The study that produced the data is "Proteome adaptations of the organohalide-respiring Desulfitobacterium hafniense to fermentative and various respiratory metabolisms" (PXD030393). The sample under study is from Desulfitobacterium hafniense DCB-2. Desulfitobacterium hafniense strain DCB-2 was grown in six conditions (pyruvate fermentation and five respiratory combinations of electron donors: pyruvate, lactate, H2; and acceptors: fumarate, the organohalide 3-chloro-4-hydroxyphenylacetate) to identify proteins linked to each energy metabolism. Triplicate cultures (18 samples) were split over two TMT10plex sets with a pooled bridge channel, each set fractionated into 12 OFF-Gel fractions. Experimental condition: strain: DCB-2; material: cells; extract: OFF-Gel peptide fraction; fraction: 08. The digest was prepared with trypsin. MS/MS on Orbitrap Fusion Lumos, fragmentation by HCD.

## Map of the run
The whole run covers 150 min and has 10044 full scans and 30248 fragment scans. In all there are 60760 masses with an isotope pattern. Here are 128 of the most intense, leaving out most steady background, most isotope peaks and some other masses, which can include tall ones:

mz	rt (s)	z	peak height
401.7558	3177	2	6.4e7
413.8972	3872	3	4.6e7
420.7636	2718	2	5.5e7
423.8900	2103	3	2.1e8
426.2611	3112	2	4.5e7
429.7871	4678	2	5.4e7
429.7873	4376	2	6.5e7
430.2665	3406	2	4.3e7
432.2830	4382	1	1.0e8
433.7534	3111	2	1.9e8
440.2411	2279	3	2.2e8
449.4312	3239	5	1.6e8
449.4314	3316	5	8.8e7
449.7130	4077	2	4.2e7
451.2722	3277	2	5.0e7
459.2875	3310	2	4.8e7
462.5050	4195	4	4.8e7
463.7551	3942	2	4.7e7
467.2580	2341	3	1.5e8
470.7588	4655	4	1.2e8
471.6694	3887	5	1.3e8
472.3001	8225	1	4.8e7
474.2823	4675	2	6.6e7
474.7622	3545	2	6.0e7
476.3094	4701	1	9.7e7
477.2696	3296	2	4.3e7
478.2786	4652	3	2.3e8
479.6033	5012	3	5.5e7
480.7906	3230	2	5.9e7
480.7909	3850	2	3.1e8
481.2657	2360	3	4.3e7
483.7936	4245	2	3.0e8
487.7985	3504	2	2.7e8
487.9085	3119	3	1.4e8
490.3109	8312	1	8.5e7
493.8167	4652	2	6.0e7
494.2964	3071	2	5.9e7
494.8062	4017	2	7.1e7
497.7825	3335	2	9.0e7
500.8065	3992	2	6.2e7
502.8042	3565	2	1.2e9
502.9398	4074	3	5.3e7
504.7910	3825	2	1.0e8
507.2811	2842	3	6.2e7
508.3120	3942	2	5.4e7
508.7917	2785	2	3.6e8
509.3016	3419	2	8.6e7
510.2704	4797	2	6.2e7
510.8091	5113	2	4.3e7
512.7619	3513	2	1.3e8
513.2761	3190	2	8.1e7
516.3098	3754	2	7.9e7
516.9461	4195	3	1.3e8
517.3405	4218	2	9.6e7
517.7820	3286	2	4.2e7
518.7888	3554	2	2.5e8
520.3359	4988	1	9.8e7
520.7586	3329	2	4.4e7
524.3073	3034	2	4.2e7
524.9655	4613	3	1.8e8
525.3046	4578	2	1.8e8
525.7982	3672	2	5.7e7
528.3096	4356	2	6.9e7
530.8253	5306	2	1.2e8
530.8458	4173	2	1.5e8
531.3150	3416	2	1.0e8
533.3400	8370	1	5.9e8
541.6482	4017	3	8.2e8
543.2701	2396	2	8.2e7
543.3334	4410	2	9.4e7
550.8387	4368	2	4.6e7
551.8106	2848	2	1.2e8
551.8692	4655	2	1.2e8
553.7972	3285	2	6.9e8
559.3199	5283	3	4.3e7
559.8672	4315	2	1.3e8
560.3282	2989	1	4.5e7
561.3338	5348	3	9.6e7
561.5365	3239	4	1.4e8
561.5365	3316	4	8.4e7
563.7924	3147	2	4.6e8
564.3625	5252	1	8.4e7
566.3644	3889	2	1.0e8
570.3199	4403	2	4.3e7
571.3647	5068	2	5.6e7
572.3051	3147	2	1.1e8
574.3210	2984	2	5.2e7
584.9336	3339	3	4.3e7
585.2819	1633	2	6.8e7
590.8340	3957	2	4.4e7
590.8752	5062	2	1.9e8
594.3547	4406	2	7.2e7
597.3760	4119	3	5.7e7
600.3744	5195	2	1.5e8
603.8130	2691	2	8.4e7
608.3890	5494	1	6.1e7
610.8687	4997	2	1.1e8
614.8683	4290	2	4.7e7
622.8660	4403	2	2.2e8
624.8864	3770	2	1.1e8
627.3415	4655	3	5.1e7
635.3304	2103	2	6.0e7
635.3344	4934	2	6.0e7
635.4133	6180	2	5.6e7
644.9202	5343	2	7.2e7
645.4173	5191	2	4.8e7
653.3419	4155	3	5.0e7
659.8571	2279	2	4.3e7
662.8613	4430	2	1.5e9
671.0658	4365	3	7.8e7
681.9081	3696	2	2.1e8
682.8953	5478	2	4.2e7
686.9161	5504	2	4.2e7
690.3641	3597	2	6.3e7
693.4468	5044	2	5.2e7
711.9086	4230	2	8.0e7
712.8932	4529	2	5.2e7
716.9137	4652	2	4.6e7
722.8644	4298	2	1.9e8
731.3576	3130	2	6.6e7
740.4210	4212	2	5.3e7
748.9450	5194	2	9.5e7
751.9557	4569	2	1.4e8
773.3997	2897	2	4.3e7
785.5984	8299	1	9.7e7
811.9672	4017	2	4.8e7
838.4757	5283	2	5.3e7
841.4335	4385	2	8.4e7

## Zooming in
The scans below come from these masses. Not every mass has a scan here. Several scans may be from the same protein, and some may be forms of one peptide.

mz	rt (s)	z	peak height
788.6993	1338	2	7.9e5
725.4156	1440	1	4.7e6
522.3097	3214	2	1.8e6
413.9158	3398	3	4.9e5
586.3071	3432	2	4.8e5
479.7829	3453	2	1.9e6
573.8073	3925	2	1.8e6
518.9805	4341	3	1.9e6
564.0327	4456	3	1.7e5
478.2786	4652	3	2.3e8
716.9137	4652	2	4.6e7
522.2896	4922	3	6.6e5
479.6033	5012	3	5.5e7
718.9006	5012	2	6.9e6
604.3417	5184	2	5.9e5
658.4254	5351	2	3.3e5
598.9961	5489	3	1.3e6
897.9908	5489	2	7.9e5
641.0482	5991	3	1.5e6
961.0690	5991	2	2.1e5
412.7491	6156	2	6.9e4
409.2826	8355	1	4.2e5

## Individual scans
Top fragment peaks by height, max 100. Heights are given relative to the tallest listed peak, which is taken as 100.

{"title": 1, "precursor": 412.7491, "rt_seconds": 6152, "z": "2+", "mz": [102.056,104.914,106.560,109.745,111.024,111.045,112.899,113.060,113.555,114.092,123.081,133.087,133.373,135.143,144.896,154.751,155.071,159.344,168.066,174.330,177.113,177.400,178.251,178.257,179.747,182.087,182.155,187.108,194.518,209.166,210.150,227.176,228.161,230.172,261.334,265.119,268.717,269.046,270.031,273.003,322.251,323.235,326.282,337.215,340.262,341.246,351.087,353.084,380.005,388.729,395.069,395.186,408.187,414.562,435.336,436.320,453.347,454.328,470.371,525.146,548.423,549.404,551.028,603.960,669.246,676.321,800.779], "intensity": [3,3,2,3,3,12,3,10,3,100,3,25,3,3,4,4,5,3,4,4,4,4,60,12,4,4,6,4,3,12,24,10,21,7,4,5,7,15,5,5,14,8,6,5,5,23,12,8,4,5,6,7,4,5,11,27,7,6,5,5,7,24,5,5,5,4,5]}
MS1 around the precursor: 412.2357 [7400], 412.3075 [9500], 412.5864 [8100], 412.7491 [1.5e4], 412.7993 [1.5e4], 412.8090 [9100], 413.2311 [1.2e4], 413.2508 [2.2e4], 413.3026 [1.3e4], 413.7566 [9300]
Top candidate: unassigned

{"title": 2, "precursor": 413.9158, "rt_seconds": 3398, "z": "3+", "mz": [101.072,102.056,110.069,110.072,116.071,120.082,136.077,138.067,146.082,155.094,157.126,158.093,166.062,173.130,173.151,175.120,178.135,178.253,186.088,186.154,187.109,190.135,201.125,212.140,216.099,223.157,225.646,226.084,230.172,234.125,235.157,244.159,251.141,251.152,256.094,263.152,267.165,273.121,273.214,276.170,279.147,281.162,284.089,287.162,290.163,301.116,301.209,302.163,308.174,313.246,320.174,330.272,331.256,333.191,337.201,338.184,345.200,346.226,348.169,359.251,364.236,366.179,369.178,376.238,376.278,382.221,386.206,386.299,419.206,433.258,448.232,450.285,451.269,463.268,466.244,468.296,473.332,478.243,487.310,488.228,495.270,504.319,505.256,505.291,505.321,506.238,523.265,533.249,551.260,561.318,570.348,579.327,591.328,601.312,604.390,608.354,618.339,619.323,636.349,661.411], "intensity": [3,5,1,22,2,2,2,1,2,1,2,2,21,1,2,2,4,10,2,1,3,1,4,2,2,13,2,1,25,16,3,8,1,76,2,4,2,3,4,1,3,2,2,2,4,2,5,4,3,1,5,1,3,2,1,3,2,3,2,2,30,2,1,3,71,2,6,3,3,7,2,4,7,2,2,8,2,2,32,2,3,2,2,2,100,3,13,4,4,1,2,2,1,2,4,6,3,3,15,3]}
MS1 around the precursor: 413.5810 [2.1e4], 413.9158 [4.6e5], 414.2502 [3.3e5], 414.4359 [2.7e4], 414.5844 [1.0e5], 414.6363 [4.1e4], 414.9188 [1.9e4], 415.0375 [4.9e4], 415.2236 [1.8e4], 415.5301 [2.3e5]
Top candidate: IHLSQGVEK[+229.1629] (almost certain)
From: Phospho-2-dehydro-3-deoxyheptonate aldolase (Dhaf_3394, B8FPI0)
Assigned peaks:
ion	m/z
imm. Q	101.072
imm. E	102.056
imm. H	110.072
QG-28 internal	158.093
LS-28 internal	173.130
QG internal	186.088
LS internal	201.125
SQ internal	216.099
a2	223.157
whole tag	230.172
y2-18(2+)	244.159
b2	251.152
SQG internal	273.121
b5-18(2+)	281.162
HLS-18 internal	320.174
HLS internal	338.184
b3-18	346.226
y1-17	359.251
b3	364.236
y1	376.278
LSQG internal	386.206
b4-18	433.258
b4	451.269
HLSQ internal	466.244
y2-18	487.310
y2	505.321
b5-18	561.318
b5	579.327
y3	604.390
a6	608.354
b6-18	618.339
b6-17	619.323
b6	636.349
y4	661.411

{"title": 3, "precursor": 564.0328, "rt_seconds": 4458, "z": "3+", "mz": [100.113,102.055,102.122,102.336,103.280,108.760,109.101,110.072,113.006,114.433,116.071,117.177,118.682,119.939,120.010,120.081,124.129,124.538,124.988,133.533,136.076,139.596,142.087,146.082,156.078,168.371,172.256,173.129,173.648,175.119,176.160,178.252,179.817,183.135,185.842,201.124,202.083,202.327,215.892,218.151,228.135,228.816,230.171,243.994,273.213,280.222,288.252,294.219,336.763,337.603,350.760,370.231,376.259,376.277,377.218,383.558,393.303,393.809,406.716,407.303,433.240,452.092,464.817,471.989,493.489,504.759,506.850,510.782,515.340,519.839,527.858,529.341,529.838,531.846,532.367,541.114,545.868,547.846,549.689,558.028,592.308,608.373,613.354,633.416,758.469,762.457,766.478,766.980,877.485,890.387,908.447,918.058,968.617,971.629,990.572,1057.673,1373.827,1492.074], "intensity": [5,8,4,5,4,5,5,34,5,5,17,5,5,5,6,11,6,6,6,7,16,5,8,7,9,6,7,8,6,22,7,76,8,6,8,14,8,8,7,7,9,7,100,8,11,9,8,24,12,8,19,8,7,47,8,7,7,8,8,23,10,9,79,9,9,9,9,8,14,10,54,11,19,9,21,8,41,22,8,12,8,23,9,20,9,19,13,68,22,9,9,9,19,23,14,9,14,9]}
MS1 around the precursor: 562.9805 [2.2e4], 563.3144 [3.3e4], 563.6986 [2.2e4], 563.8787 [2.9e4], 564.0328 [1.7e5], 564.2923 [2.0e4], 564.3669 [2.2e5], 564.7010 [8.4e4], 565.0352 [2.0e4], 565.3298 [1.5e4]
Top candidate: [+229.1629]-K[+229.1629]IIDETGVK[+229.1629] (almost certain)
From: Polyribonucleotide nucleotidyltransferase (pnp, B8FR00)
Assigned peaks:
ion	m/z
imm. E	102.055
whole tag	230.171
b1(2+)	294.219
b2(2+)	350.760
y1	376.277
b3(2+)	407.303
b4(2+)	464.817
y3-17	515.340
b5(2+)	529.341
y3	532.367
precursor-18(3+)	558.028
b7(2+)	608.373
y4	633.416
y5	762.457
y6	877.485
y7	990.572
b5	1057.673

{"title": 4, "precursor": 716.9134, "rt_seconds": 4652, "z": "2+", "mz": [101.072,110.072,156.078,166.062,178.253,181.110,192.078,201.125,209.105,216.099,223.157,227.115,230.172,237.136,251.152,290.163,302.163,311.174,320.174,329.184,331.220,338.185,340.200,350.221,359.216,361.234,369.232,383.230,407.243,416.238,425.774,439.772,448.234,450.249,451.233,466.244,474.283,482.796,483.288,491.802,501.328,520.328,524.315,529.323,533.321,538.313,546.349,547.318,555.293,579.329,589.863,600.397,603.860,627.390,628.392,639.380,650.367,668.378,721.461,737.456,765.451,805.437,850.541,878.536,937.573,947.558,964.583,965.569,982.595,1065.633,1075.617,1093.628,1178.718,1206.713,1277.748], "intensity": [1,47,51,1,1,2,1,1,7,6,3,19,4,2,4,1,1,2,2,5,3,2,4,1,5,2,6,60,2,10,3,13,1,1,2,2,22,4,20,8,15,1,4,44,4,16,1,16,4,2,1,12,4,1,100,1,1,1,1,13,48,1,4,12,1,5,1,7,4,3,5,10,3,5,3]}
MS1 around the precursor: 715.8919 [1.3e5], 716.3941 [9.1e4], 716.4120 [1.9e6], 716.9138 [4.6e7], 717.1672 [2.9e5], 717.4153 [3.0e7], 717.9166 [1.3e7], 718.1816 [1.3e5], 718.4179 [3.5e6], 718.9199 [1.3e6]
Top candidate: [+229.1629]-EGLVHISQLAH (almost certain)
From: Polyribonucleotide nucleotidyltransferase (pnp, B8FR00)
Assigned peaks:
ion	m/z
imm. Q	101.072
imm. H	110.072
y1	156.078
IS internal	201.125
y2-18	209.105
SQ internal	216.099
HI-28 internal	223.157
y2	227.115
whole tag	230.172
VH internal	237.136
HI internal	251.152
ISQ-18 internal	311.174
HIS-18 internal	320.174
ISQ internal	329.184
a1	331.220
HIS internal	338.185
y3	340.200
LVH internal	350.221
b1	359.216
b5(2+)	383.230
GLVH internal	407.243
b2	416.238
b6(2+)	439.772
y4-18	450.249
y4-17	451.233
HISQ internal	466.244
b7-18(2+)	474.283
b7(2+)	483.288
a3	501.328
b3	529.323
b8-18(2+)	538.313
b8(2+)	547.318
y5	555.293
a4	600.397
b9(2+)	603.860
b4	628.392
b10(2+)	639.380
y6-18	650.367
y6	668.378
a5	737.456
b5	765.451
y7	805.437
a6	850.541
b6	878.536
a7	937.573
b7-18	947.558
b7	965.569
a8	1065.633
b8-18	1075.617
b8	1093.628
a9	1178.718
b9	1206.713
b10	1277.748

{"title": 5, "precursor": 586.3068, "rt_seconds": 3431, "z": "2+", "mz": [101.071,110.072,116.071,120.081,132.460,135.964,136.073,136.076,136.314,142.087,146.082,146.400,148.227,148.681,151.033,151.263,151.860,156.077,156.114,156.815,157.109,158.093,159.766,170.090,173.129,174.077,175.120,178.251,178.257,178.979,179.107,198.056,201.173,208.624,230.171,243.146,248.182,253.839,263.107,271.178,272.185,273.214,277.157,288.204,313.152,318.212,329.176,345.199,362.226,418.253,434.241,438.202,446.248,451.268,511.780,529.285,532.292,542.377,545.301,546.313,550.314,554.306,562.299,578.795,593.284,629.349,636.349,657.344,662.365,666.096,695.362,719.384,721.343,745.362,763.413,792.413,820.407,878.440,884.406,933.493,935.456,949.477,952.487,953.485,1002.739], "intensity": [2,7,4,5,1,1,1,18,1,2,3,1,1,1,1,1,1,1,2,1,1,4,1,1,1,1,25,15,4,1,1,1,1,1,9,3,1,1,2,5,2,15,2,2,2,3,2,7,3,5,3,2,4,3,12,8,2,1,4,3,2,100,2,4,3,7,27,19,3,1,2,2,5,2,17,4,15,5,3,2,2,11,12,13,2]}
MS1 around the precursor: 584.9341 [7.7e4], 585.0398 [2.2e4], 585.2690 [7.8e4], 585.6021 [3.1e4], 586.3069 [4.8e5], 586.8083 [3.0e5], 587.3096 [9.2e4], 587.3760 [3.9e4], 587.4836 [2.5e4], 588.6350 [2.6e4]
Top candidate: [+229.1629]-DTM[+15.9949]QYIR (almost certain)
From: ATP-dependent Clp protease proteolytic subunit 2 (clpP2, Q24S49)
Assigned peaks:
ion	m/z
imm. Q	101.071
imm. Y	136.076
y1-18	157.109
y1-17	158.093
y1	175.120
whole tag	230.171
y2-17	271.178
y2	288.204
b1	345.199
a2	418.253
y3-17	434.241
b2	446.248
y3	451.268
b3-64	529.285
precursor-64(2+)	554.306
y4-17	562.299
b3	593.284
b4-64	657.344
y5-64	662.365
b4	721.343
y6-64	763.413
b5-64	820.407
b5	884.406
b6-64	933.493

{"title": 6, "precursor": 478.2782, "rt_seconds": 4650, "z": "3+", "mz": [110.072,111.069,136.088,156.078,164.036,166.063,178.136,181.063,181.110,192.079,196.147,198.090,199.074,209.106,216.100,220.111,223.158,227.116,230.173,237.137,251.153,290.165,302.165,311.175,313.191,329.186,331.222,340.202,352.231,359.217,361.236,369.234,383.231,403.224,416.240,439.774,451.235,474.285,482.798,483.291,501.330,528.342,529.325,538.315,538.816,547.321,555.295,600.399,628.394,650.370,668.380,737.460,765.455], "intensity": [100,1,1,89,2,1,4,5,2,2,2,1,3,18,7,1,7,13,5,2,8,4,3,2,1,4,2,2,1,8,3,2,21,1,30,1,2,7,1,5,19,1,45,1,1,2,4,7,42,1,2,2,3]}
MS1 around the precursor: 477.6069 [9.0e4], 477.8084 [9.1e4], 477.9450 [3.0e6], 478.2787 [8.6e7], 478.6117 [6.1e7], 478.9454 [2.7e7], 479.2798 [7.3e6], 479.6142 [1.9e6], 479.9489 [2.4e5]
Same neutral mass as scan 4, in a different charge state and at about the same time. Shared peaks include scan 4's b6(2+), b7(2+), b8(2+), y1, y2, y3, y5 and y6.
Top candidate: [+229.1629]-EGLVHISQLAH (almost certain)
From: Polyribonucleotide nucleotidyltransferase (pnp, B8FR00)
Assigned peaks:
ion	m/z
imm. H	110.072
y1	156.078
SQ-18 internal	198.090
y2-18	209.106
SQ internal	216.100
HI-28 internal	223.158
y2	227.116
whole tag	230.173
VH internal	237.137
HI internal	251.153
ISQ-18 internal	311.175
QLA internal	313.191
ISQ internal	329.186
a1	331.222
y3	340.202
b1	359.217
b5(2+)	383.231
y7(2+)	403.224
b2	416.240
b6(2+)	439.774
y4-17	451.235
b7-18(2+)	474.285
b7(2+)	483.291
a3	501.330
b3	529.325
b8-18(2+)	538.315
b8-18(2+) 13C	538.816
b8(2+)	547.321
y5	555.295
a4	600.399
b4	628.394
y6-18	650.370
y6	668.380
a5	737.460
b5	765.455

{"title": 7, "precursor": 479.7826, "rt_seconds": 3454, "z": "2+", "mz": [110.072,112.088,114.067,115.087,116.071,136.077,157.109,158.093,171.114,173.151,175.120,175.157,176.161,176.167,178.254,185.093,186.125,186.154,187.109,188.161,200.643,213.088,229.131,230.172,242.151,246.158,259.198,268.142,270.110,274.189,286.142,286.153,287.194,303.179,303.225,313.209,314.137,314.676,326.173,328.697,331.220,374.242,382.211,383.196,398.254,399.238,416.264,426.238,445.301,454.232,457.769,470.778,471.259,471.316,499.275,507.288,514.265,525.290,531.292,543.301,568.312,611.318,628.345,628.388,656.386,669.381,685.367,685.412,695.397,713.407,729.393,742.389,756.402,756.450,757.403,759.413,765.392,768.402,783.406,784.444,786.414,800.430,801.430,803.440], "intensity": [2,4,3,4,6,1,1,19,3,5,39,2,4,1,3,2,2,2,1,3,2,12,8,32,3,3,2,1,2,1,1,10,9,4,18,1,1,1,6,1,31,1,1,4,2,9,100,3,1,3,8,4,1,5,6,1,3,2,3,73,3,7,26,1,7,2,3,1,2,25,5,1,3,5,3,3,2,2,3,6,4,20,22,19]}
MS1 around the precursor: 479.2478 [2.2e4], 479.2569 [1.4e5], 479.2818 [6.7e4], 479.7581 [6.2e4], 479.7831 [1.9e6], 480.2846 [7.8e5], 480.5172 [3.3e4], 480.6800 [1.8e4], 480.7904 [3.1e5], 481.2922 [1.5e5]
Top candidate: [+229.1629]-TPDLGAR (almost certain)
From: Cysteine-rich domain-containing protein (Dhaf_3259, B8G1M5)
Assigned peaks:
ion	m/z
imm. R-17	112.088
y1-18	157.109
y1-17	158.093
LG internal	171.114
y1	175.120
PD-28 internal	185.093
PD internal	213.088
y2-17	229.131
whole tag	230.172
LGA internal	242.151
y2	246.158
DLG internal	286.142
y3-17	286.153
y3	303.179
a1	303.225
y6(2+)	314.676
PDL internal	326.173
b1	331.220
PDLG internal	383.196
y4-18	398.254
y4-17	399.238
y4	416.264
PDLGA internal	454.232
precursor-18(2+)	470.778
y5-17	514.265
b3-18	525.290
y5	531.292
b3	543.301
y6-17	611.318
y6	628.345
a4	628.388
b4	656.386
a5	685.412
b5-18	695.397
b5	713.407
a6	756.450
b6	784.444

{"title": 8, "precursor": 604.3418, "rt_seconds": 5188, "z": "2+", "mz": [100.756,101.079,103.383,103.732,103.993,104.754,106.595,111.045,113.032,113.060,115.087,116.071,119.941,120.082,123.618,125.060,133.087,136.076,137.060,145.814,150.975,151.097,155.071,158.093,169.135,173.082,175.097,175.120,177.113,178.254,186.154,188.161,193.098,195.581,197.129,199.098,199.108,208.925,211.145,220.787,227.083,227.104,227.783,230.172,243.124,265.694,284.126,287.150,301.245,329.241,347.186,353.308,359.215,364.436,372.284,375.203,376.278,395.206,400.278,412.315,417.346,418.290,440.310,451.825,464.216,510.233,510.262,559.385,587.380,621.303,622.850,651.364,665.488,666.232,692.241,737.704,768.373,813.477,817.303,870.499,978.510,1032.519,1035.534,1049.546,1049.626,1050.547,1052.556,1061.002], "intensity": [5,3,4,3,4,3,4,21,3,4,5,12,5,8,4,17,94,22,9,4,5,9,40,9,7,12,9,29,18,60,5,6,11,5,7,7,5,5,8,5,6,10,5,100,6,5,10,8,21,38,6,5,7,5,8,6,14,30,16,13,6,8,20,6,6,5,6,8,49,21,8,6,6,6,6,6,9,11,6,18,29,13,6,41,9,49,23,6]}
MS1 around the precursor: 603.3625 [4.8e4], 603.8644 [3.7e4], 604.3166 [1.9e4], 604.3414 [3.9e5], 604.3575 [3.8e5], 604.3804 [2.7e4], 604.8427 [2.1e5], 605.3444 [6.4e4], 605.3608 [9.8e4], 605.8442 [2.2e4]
Top candidate: [+229.1629]-PLFPEGYR (highly likely)
From: Polyribonucleotide nucleotidyltransferase (pnp, B8FR00)
Assigned peaks:
ion	m/z
imm. F	120.082
imm. Y	136.076
y1-17	158.093
y1	175.120
whole tag	230.172
PEG internal	284.126
y3	395.206
a2	412.315
b2	440.310
a3	559.385
b3	587.380
y5	621.303
y6	768.373
b5	813.477
b6	870.499

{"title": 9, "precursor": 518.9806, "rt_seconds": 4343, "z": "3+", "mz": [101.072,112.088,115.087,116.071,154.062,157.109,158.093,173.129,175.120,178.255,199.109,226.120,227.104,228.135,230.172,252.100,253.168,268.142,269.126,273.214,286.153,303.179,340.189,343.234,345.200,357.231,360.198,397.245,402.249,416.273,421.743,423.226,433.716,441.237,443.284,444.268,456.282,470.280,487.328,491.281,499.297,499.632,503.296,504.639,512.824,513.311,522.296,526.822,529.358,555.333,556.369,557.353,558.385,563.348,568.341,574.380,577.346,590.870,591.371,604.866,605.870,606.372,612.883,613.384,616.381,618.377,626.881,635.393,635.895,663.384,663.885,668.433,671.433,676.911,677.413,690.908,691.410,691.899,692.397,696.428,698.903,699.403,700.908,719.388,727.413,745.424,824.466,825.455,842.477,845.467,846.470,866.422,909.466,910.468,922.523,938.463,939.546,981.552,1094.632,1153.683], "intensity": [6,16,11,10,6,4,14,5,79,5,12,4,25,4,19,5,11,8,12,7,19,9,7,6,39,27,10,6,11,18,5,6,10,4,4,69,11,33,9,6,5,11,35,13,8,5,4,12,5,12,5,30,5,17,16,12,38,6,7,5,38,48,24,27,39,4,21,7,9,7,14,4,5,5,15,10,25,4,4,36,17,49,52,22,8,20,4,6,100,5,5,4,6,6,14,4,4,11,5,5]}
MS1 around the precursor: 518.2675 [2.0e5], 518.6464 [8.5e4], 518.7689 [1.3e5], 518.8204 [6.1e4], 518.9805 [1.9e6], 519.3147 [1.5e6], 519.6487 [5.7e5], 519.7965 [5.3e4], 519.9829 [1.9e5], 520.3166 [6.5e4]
Top candidate: [+229.1629]-DVIRPEITVQR (almost certain)
From: o-succinylbenzoate synthase (menC, B8FTZ2)
Assigned peaks:
ion	m/z
imm. Q	101.072
imm. R-17	112.088
y1-18	157.109
y1-17	158.093
y1	175.120
PE-28 internal	199.109
PE internal	227.104
VQ internal	228.135
whole tag	230.172
y2-17	286.153
y2	303.179
PEI internal	340.189
b1	345.200
b4(2+)	357.231
b5-17(2+)	397.245
y3	402.249
a2	416.273
y7(2+)	421.743
PEIT internal	441.237
b2	444.268
b6(2+)	470.280
y8-17(2+)	491.281
y4	503.296
b7(2+)	526.822
a3	529.358
b3	557.353
b8-18(2+)	568.341
b8(2+)	577.346
y10(2+)	605.870
y10(2+) 13C	606.372
y5	616.381
b9(2+)	626.881
b10(2+)	690.908
b4-17	696.428
y6-18	727.413
y6	745.424
y7-18	824.466
y7-17	825.455
y7	842.477
b6-17	922.523
b6	939.546
y8-17	981.552
y9-17	1094.632
b8	1153.683

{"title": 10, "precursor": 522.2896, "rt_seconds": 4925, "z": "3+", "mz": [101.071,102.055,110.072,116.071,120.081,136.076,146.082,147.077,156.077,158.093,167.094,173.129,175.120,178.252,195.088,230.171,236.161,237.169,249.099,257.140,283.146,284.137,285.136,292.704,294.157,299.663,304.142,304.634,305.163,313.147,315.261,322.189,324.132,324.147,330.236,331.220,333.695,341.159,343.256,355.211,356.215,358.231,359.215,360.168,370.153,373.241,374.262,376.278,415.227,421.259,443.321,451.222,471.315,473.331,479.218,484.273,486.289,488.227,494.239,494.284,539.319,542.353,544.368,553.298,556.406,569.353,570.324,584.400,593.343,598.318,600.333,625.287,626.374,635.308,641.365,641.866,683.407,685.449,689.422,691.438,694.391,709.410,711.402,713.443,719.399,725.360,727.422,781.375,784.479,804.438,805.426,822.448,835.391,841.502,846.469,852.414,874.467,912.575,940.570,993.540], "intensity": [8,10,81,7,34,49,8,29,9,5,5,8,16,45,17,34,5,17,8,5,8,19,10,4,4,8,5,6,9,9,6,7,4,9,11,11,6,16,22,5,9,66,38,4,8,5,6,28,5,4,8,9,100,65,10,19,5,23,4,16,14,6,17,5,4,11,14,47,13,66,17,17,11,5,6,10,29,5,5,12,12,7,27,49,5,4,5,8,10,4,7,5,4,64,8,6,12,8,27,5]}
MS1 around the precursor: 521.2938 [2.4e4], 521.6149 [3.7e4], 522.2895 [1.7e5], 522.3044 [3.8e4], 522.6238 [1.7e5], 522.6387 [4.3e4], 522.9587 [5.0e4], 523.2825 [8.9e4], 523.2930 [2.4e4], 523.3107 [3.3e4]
Top candidate: [+229.1629]-QLLEAGVHFGHQ (almost certain)
From: Small ribosomal subunit protein uS2 (rpsB, B8FRG5)
Assigned peaks:
ion	m/z
imm. Q	101.071
imm. E	102.055
imm. H	110.072
imm. F	120.081
y1	147.077
GH-28 internal	167.094
GH internal	195.088
whole tag	230.171
HF-28 internal	257.140
y2	284.137
HF internal	285.136
GVH internal	294.157
y5-17(2+)	304.634
y5(2+)	313.147
y3-17	324.132
a1	330.236
y3	341.159
b1	358.231
a2	443.321
b2	471.315
HFGH internal	479.218
y4	488.227
b8(2+)	539.319
a3	556.406
b3	584.400
y5	625.287
b10(2+)	641.365
a4	685.449
b4	713.443
y7	781.375
b5	784.479
y8-17	835.391
b6	841.502
y8	852.414
a7	912.575
b7	940.570

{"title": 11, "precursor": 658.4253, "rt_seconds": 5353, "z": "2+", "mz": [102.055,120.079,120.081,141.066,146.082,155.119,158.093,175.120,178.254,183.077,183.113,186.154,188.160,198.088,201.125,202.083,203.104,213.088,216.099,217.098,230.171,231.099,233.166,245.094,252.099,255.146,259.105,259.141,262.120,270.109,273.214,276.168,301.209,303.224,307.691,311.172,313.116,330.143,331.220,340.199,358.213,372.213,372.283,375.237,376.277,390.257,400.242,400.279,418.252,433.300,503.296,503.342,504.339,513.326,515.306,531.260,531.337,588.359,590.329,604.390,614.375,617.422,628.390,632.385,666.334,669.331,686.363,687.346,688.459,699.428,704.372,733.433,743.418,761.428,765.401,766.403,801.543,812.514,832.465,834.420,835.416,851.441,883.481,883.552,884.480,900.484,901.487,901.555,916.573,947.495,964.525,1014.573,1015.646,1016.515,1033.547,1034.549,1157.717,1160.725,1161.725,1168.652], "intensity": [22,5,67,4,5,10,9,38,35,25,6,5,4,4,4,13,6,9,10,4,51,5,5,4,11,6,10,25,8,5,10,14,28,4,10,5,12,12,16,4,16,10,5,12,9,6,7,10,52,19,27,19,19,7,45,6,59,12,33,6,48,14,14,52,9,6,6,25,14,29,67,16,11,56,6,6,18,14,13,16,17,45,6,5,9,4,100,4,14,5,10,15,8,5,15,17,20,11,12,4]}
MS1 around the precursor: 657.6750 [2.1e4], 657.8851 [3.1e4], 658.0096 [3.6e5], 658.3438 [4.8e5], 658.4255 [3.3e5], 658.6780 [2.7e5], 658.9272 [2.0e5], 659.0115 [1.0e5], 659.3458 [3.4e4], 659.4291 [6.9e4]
Top candidate: [+229.1629]-AVDLALAGK[+229.1629] (almost certain)
From: Methyl-accepting chemotaxis sensory transducer (Dhaf_1373, B8G2B1)
Assigned peaks:
ion	m/z
whole tag	230.171
a1	273.214
b1	301.209
a2	372.283
y1	376.277
b2	400.279
y2	433.300
y3	504.339
b3	515.306
y4	617.422
b4	628.390
y5	688.459
b5	699.428
y6	801.543
b6	812.514
b7	883.552
y7	916.573
y8	1015.646

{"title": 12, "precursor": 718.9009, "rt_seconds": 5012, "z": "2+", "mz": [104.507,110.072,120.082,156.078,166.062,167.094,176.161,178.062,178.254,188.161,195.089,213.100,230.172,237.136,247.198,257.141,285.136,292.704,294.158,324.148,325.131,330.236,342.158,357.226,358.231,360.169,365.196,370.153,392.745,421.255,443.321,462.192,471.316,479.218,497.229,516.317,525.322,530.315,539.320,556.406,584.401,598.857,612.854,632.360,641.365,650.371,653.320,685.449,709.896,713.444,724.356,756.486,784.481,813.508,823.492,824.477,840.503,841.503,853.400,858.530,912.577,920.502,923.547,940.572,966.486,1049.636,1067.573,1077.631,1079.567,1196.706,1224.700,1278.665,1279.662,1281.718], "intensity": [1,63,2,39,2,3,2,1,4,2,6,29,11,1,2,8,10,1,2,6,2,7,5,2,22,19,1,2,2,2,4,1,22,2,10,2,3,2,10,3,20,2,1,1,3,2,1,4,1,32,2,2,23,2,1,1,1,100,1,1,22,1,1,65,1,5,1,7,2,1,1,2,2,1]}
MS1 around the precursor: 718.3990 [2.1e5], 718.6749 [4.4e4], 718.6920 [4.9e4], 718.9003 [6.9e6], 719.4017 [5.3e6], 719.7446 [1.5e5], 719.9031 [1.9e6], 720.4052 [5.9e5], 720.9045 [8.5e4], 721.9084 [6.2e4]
Against scan 10, this peptide measures about 128.06 Da lighter. The peaks in common include scan 10's b2, b3, b4, b5, b6, b7, b8(2+) and b10(2+). Shifted by that mass: that scan's y2 to 156.078 (y1 here), y3 to 213.100 (y2 here), y4 to 360.169 (y3 here), y5 to 497.229 (y4 here), y7 to 653.320 (y6 here).
Top candidate: [+229.1629]-QLLEAGVHFGH (almost certain)
From: Small ribosomal subunit protein uS2 (rpsB, B8FRG5)
Assigned peaks:
ion	m/z
imm. H	110.072
imm. F	120.082
y1	156.078
y2-18	195.089
y2	213.100
whole tag	230.172
VH internal	237.136
HF-28 internal	257.141
HF internal	285.136
GVH internal	294.158
a1	330.236
y3-18	342.158
b1	358.231
y3	360.169
AGVH internal	365.196
a2	443.321
b2	471.316
y4-18	479.218
y4	497.229
b8-18(2+)	530.315
b8(2+)	539.320
a3	556.406
b3	584.401
b9(2+)	612.854
b10-18(2+)	632.360
b10(2+)	641.365
y6	653.320
a4	685.449
precursor-18(2+)	709.896
b4	713.444
y7	724.356
a5	756.486
b5	784.481
a6	813.508
b6-18	823.492
b6-17	824.477
b6	841.503
y8	853.400
a7	912.577
b7-17	923.547
b7	940.572
y9	966.486
a8	1049.636
b8	1077.631
y10	1079.567
a9	1196.706
b9	1224.700
b10	1281.718

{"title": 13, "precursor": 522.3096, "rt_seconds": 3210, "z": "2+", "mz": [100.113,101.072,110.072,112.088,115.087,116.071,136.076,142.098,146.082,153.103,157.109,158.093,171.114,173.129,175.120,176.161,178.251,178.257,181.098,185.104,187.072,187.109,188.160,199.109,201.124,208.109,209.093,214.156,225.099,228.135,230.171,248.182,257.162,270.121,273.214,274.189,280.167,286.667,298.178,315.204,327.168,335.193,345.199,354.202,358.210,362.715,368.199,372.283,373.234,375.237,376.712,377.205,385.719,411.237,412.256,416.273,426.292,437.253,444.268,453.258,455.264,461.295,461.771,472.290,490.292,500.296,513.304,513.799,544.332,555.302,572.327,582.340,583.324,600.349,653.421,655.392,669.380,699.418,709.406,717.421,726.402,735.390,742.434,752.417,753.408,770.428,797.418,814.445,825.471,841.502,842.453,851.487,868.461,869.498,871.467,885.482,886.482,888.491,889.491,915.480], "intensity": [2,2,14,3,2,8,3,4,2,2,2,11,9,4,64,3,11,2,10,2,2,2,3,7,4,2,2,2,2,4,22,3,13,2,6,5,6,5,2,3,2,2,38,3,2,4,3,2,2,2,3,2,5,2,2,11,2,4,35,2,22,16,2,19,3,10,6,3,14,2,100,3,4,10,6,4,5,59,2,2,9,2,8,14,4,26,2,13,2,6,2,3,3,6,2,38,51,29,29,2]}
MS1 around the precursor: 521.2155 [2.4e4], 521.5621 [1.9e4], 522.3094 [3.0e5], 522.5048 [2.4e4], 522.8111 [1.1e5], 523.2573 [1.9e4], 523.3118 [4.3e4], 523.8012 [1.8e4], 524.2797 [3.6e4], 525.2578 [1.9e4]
Top candidate: [+229.1629]-DVQPTVR (almost certain)
From: Prokaryotic membrane lipoprotein lipid attachment site profile (Dhaf_2543, B8FUF6)
Assigned peaks:
ion	m/z
imm. Q	101.072
imm. R-17	112.088
y1-18	157.109
y1-17	158.093
PT-28 internal	171.114
TV-28 internal	173.129
y1	175.120
PT-18 internal	181.098
PT internal	199.109
TV internal	201.124
y4-17(2+)	228.135
whole tag	230.171
y2-17	257.162
y2	274.189
PTV-18 internal	280.167
PTV internal	298.178
QPT internal	327.168
b1	345.199
y3-17	358.210
y3	375.237
a2	416.273
b2	444.268
y4-17	455.264
y4	472.290
precursor-18(2+)	513.304
precursor-17(2+)	513.799
a3	544.332
b3-17	555.302
b3	572.327
y5-18	582.340
y5-17	583.324
y5	600.349
b4	669.380
y6	699.418
a5	742.434
b5-18	752.417
b5-17	753.408
b5	770.428
a6	841.502
b6-18	851.487
b6	869.498

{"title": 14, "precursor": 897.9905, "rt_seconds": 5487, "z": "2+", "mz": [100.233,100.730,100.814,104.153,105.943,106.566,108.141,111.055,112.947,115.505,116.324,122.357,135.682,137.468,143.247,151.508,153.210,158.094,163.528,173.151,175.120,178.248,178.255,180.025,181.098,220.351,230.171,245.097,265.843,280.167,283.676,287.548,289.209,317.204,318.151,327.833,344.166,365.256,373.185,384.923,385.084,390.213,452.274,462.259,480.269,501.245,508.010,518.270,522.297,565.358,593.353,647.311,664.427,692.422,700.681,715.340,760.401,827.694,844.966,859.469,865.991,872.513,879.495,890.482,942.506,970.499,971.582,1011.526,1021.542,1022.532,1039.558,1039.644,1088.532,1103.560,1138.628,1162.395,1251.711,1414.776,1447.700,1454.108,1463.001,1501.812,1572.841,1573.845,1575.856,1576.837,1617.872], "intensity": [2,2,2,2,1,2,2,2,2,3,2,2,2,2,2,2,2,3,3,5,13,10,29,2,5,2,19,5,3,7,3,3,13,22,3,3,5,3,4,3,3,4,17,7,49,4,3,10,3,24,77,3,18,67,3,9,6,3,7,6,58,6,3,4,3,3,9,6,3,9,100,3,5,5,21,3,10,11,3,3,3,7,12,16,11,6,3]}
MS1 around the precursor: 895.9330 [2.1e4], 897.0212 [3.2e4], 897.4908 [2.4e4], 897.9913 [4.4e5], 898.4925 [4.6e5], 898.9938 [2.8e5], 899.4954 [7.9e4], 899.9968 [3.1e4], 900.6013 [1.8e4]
Top candidate: [+229.1629]-SYLVPM[+15.9949]VIEQTNR (almost certain)
From: ATP-dependent Clp protease proteolytic subunit 2 (clpP2, Q24S49)
Assigned peaks:
ion	m/z
y1-17	158.094
y1	175.120
whole tag	230.171
a1	289.209
b1	317.204
VPM[+15.9949] internal	344.166
y3-17	373.185
y3	390.213
a2	452.274
b2-18	462.259
b2	480.269
y4-17	501.245
y4	518.270
a3	565.358
b3	593.353
y5	647.311
a4	664.427
b4	692.422
y6	760.401
y7	859.469
precursor-64(2+)	865.991
b6-64	872.513
y8-64	942.506
b7-64	971.582
y9-64	1039.558
y9	1103.560
y10-64	1138.628
y11-64	1251.711
y12-64	1414.776

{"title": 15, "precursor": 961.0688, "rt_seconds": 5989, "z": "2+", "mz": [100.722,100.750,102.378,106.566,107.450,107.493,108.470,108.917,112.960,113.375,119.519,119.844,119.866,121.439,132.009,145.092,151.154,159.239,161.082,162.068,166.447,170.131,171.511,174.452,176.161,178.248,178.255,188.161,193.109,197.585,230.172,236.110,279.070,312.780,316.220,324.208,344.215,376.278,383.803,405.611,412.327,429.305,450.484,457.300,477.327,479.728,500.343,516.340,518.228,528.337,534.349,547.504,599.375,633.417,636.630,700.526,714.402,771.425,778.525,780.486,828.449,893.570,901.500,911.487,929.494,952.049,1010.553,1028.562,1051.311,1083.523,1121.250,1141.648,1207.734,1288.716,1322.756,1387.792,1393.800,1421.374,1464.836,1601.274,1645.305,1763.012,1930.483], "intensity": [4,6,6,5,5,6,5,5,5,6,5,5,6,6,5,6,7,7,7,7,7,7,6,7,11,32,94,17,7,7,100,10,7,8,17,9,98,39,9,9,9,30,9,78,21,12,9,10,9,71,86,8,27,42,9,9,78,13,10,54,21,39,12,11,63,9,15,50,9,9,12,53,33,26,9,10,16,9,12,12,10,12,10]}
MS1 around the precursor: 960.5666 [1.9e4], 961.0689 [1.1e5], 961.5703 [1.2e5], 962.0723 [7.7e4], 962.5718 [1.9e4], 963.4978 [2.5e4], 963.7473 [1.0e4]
Top candidate: [+229.1629]-NLAADGGTVLFVGTK[+229.1629] (almost certain)
From: Small ribosomal subunit protein uS2 (rpsB, B8FRG5)
Assigned peaks:
ion	m/z
whole tag	230.172
a1	316.220
b1	344.215
y1	376.278
a2	429.305
b2	457.300
y2	477.327
a3	500.343
y3-18	516.340
b3	528.337
y3	534.349
b4	599.375
y4	633.417
b5	714.402
b6	771.425
y5	780.486
b7	828.449
y6	893.570
a8	901.500
b8-18	911.487
b8	929.494
b9-18	1010.553
b9	1028.562
b10	1141.648
y10	1207.734
b11	1288.716
y11	1322.756
b12	1387.792
y12	1393.800
y13	1464.836

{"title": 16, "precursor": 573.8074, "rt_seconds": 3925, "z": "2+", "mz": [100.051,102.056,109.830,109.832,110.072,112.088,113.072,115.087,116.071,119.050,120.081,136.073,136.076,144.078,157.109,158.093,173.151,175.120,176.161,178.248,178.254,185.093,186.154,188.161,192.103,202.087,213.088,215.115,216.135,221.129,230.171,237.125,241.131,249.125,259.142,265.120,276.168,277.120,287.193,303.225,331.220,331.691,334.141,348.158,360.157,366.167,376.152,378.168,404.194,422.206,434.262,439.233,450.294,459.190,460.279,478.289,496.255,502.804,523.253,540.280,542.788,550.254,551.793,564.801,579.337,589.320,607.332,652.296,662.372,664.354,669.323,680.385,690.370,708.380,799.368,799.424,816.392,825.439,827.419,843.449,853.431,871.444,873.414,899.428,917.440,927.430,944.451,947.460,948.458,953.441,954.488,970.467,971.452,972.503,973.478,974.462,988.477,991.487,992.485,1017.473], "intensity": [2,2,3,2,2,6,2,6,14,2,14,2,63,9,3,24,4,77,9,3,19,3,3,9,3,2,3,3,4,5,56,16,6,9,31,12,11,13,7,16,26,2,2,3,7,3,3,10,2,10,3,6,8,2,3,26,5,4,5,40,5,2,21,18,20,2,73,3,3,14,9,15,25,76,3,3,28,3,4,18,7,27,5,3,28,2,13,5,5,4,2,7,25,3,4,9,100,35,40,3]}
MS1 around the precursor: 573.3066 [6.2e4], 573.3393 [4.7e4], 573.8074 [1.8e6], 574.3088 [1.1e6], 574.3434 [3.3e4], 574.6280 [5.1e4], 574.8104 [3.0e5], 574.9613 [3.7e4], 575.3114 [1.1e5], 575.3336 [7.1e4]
Top candidate: [+229.1629]-TFETYTR (almost certain)
From: Phospho-2-dehydro-3-deoxyheptonate aldolase (Dhaf_3394, B8FPI0)
Assigned peaks:
ion	m/z
imm. E	102.056
imm. R-17	112.088
imm. F	120.081
imm. Y	136.076
y1-18	157.109
y1-17	158.093
y1	175.120
whole tag	230.171
TY-28 internal	237.125
FE-28 internal	249.125
y2-17	259.142
TY internal	265.120
y2	276.168
FE internal	277.120
a1	303.225
b1	331.220
TYT-18 internal	348.158
FET-18 internal	360.157
TYT internal	366.167
FET internal	378.168
y3-17	422.206
y3	439.233
a2	450.294
b2-18	460.279
b2	478.289
y4-17	523.253
y4	540.280
precursor-18(2+)	564.801
a3	579.337
b3-18	589.320
b3	607.332
y5-17	652.296
y5	669.323
a4	680.385
b4-18	690.370
b4	708.380
y6-17	799.368
y6	816.392
a5	843.449
b5-18	853.431
b5	871.444
b6-18	954.488

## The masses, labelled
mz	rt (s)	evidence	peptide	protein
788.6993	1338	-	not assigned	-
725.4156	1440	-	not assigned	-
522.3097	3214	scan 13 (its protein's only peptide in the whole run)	[+229.1629]-DVQPTVR	Prokaryotic membrane lipoprotein lipid attachment site profile (B8FUF6) (rests on one peptide)
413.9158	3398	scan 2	IHLSQGVEK[+229.1629]	Phospho-2-dehydro-3-deoxyheptonate aldolase (B8FPI0)
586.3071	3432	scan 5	[+229.1629]-DTM[+15.9949]QYIR	clpP2
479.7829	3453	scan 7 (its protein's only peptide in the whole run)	[+229.1629]-TPDLGAR	Cysteine-rich domain-containing protein (B8G1M5) (rests on one peptide)
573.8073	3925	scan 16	[+229.1629]-TFETYTR	Phospho-2-dehydro-3-deoxyheptonate aldolase (B8FPI0)
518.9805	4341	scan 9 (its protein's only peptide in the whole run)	[+229.1629]-DVIRPEITVQR	menC (rests on one peptide)
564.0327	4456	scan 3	[+229.1629]-K[+229.1629]IIDETGVK[+229.1629]	pnp
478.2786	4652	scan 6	[+229.1629]-EGLVHISQLAH	pnp
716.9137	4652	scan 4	[+229.1629]-EGLVHISQLAH	pnp
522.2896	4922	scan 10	[+229.1629]-QLLEAGVHFGHQ	rpsB
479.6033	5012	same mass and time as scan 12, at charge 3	[+229.1629]-QLLEAGVHFGH	rpsB
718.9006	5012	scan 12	[+229.1629]-QLLEAGVHFGH	rpsB
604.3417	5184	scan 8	[+229.1629]-PLFPEGYR	pnp
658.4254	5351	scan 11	[+229.1629]-AVDLALAGK[+229.1629]	Methyl-accepting chemotaxis sensory transducer (B8G2B1)
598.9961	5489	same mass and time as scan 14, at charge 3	[+229.1629]-SYLVPM[+15.9949]VIEQTNR	clpP2
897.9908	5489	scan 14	[+229.1629]-SYLVPM[+15.9949]VIEQTNR	clpP2
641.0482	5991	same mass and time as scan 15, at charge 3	[+229.1629]-NLAADGGTVLFVGTK[+229.1629]	rpsB
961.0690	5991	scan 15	[+229.1629]-NLAADGGTVLFVGTK[+229.1629]	rpsB
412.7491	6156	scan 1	not assigned	-
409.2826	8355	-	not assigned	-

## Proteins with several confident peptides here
- Scans 2 and 16: 2 peptides of Phospho-2-dehydro-3-deoxyheptonate aldolase (Dhaf_3394, B8FPI0). These scans cover residues 28-36 and 241-247 of its 342 residues.
- Scans 3, 4, 6 and 8: 3 peptides of Polyribonucleotide nucleotidyltransferase (pnp, B8FR00). These scans cover residues 102-109, 583-591 and 657-667 of its 723 residues.
- Scans 5 and 14: 2 peptides of ATP-dependent Clp protease proteolytic subunit 2 (clpP2, Q24S49). These scans cover residues 2-14 and 80-86 of its 202 residues.
- Scans 10, 12 and 15: 3 peptides of Small ribosomal subunit protein uS2 (rpsB, B8FRG5). These scans cover residues 8-19 and 59-73 of its 244 residues.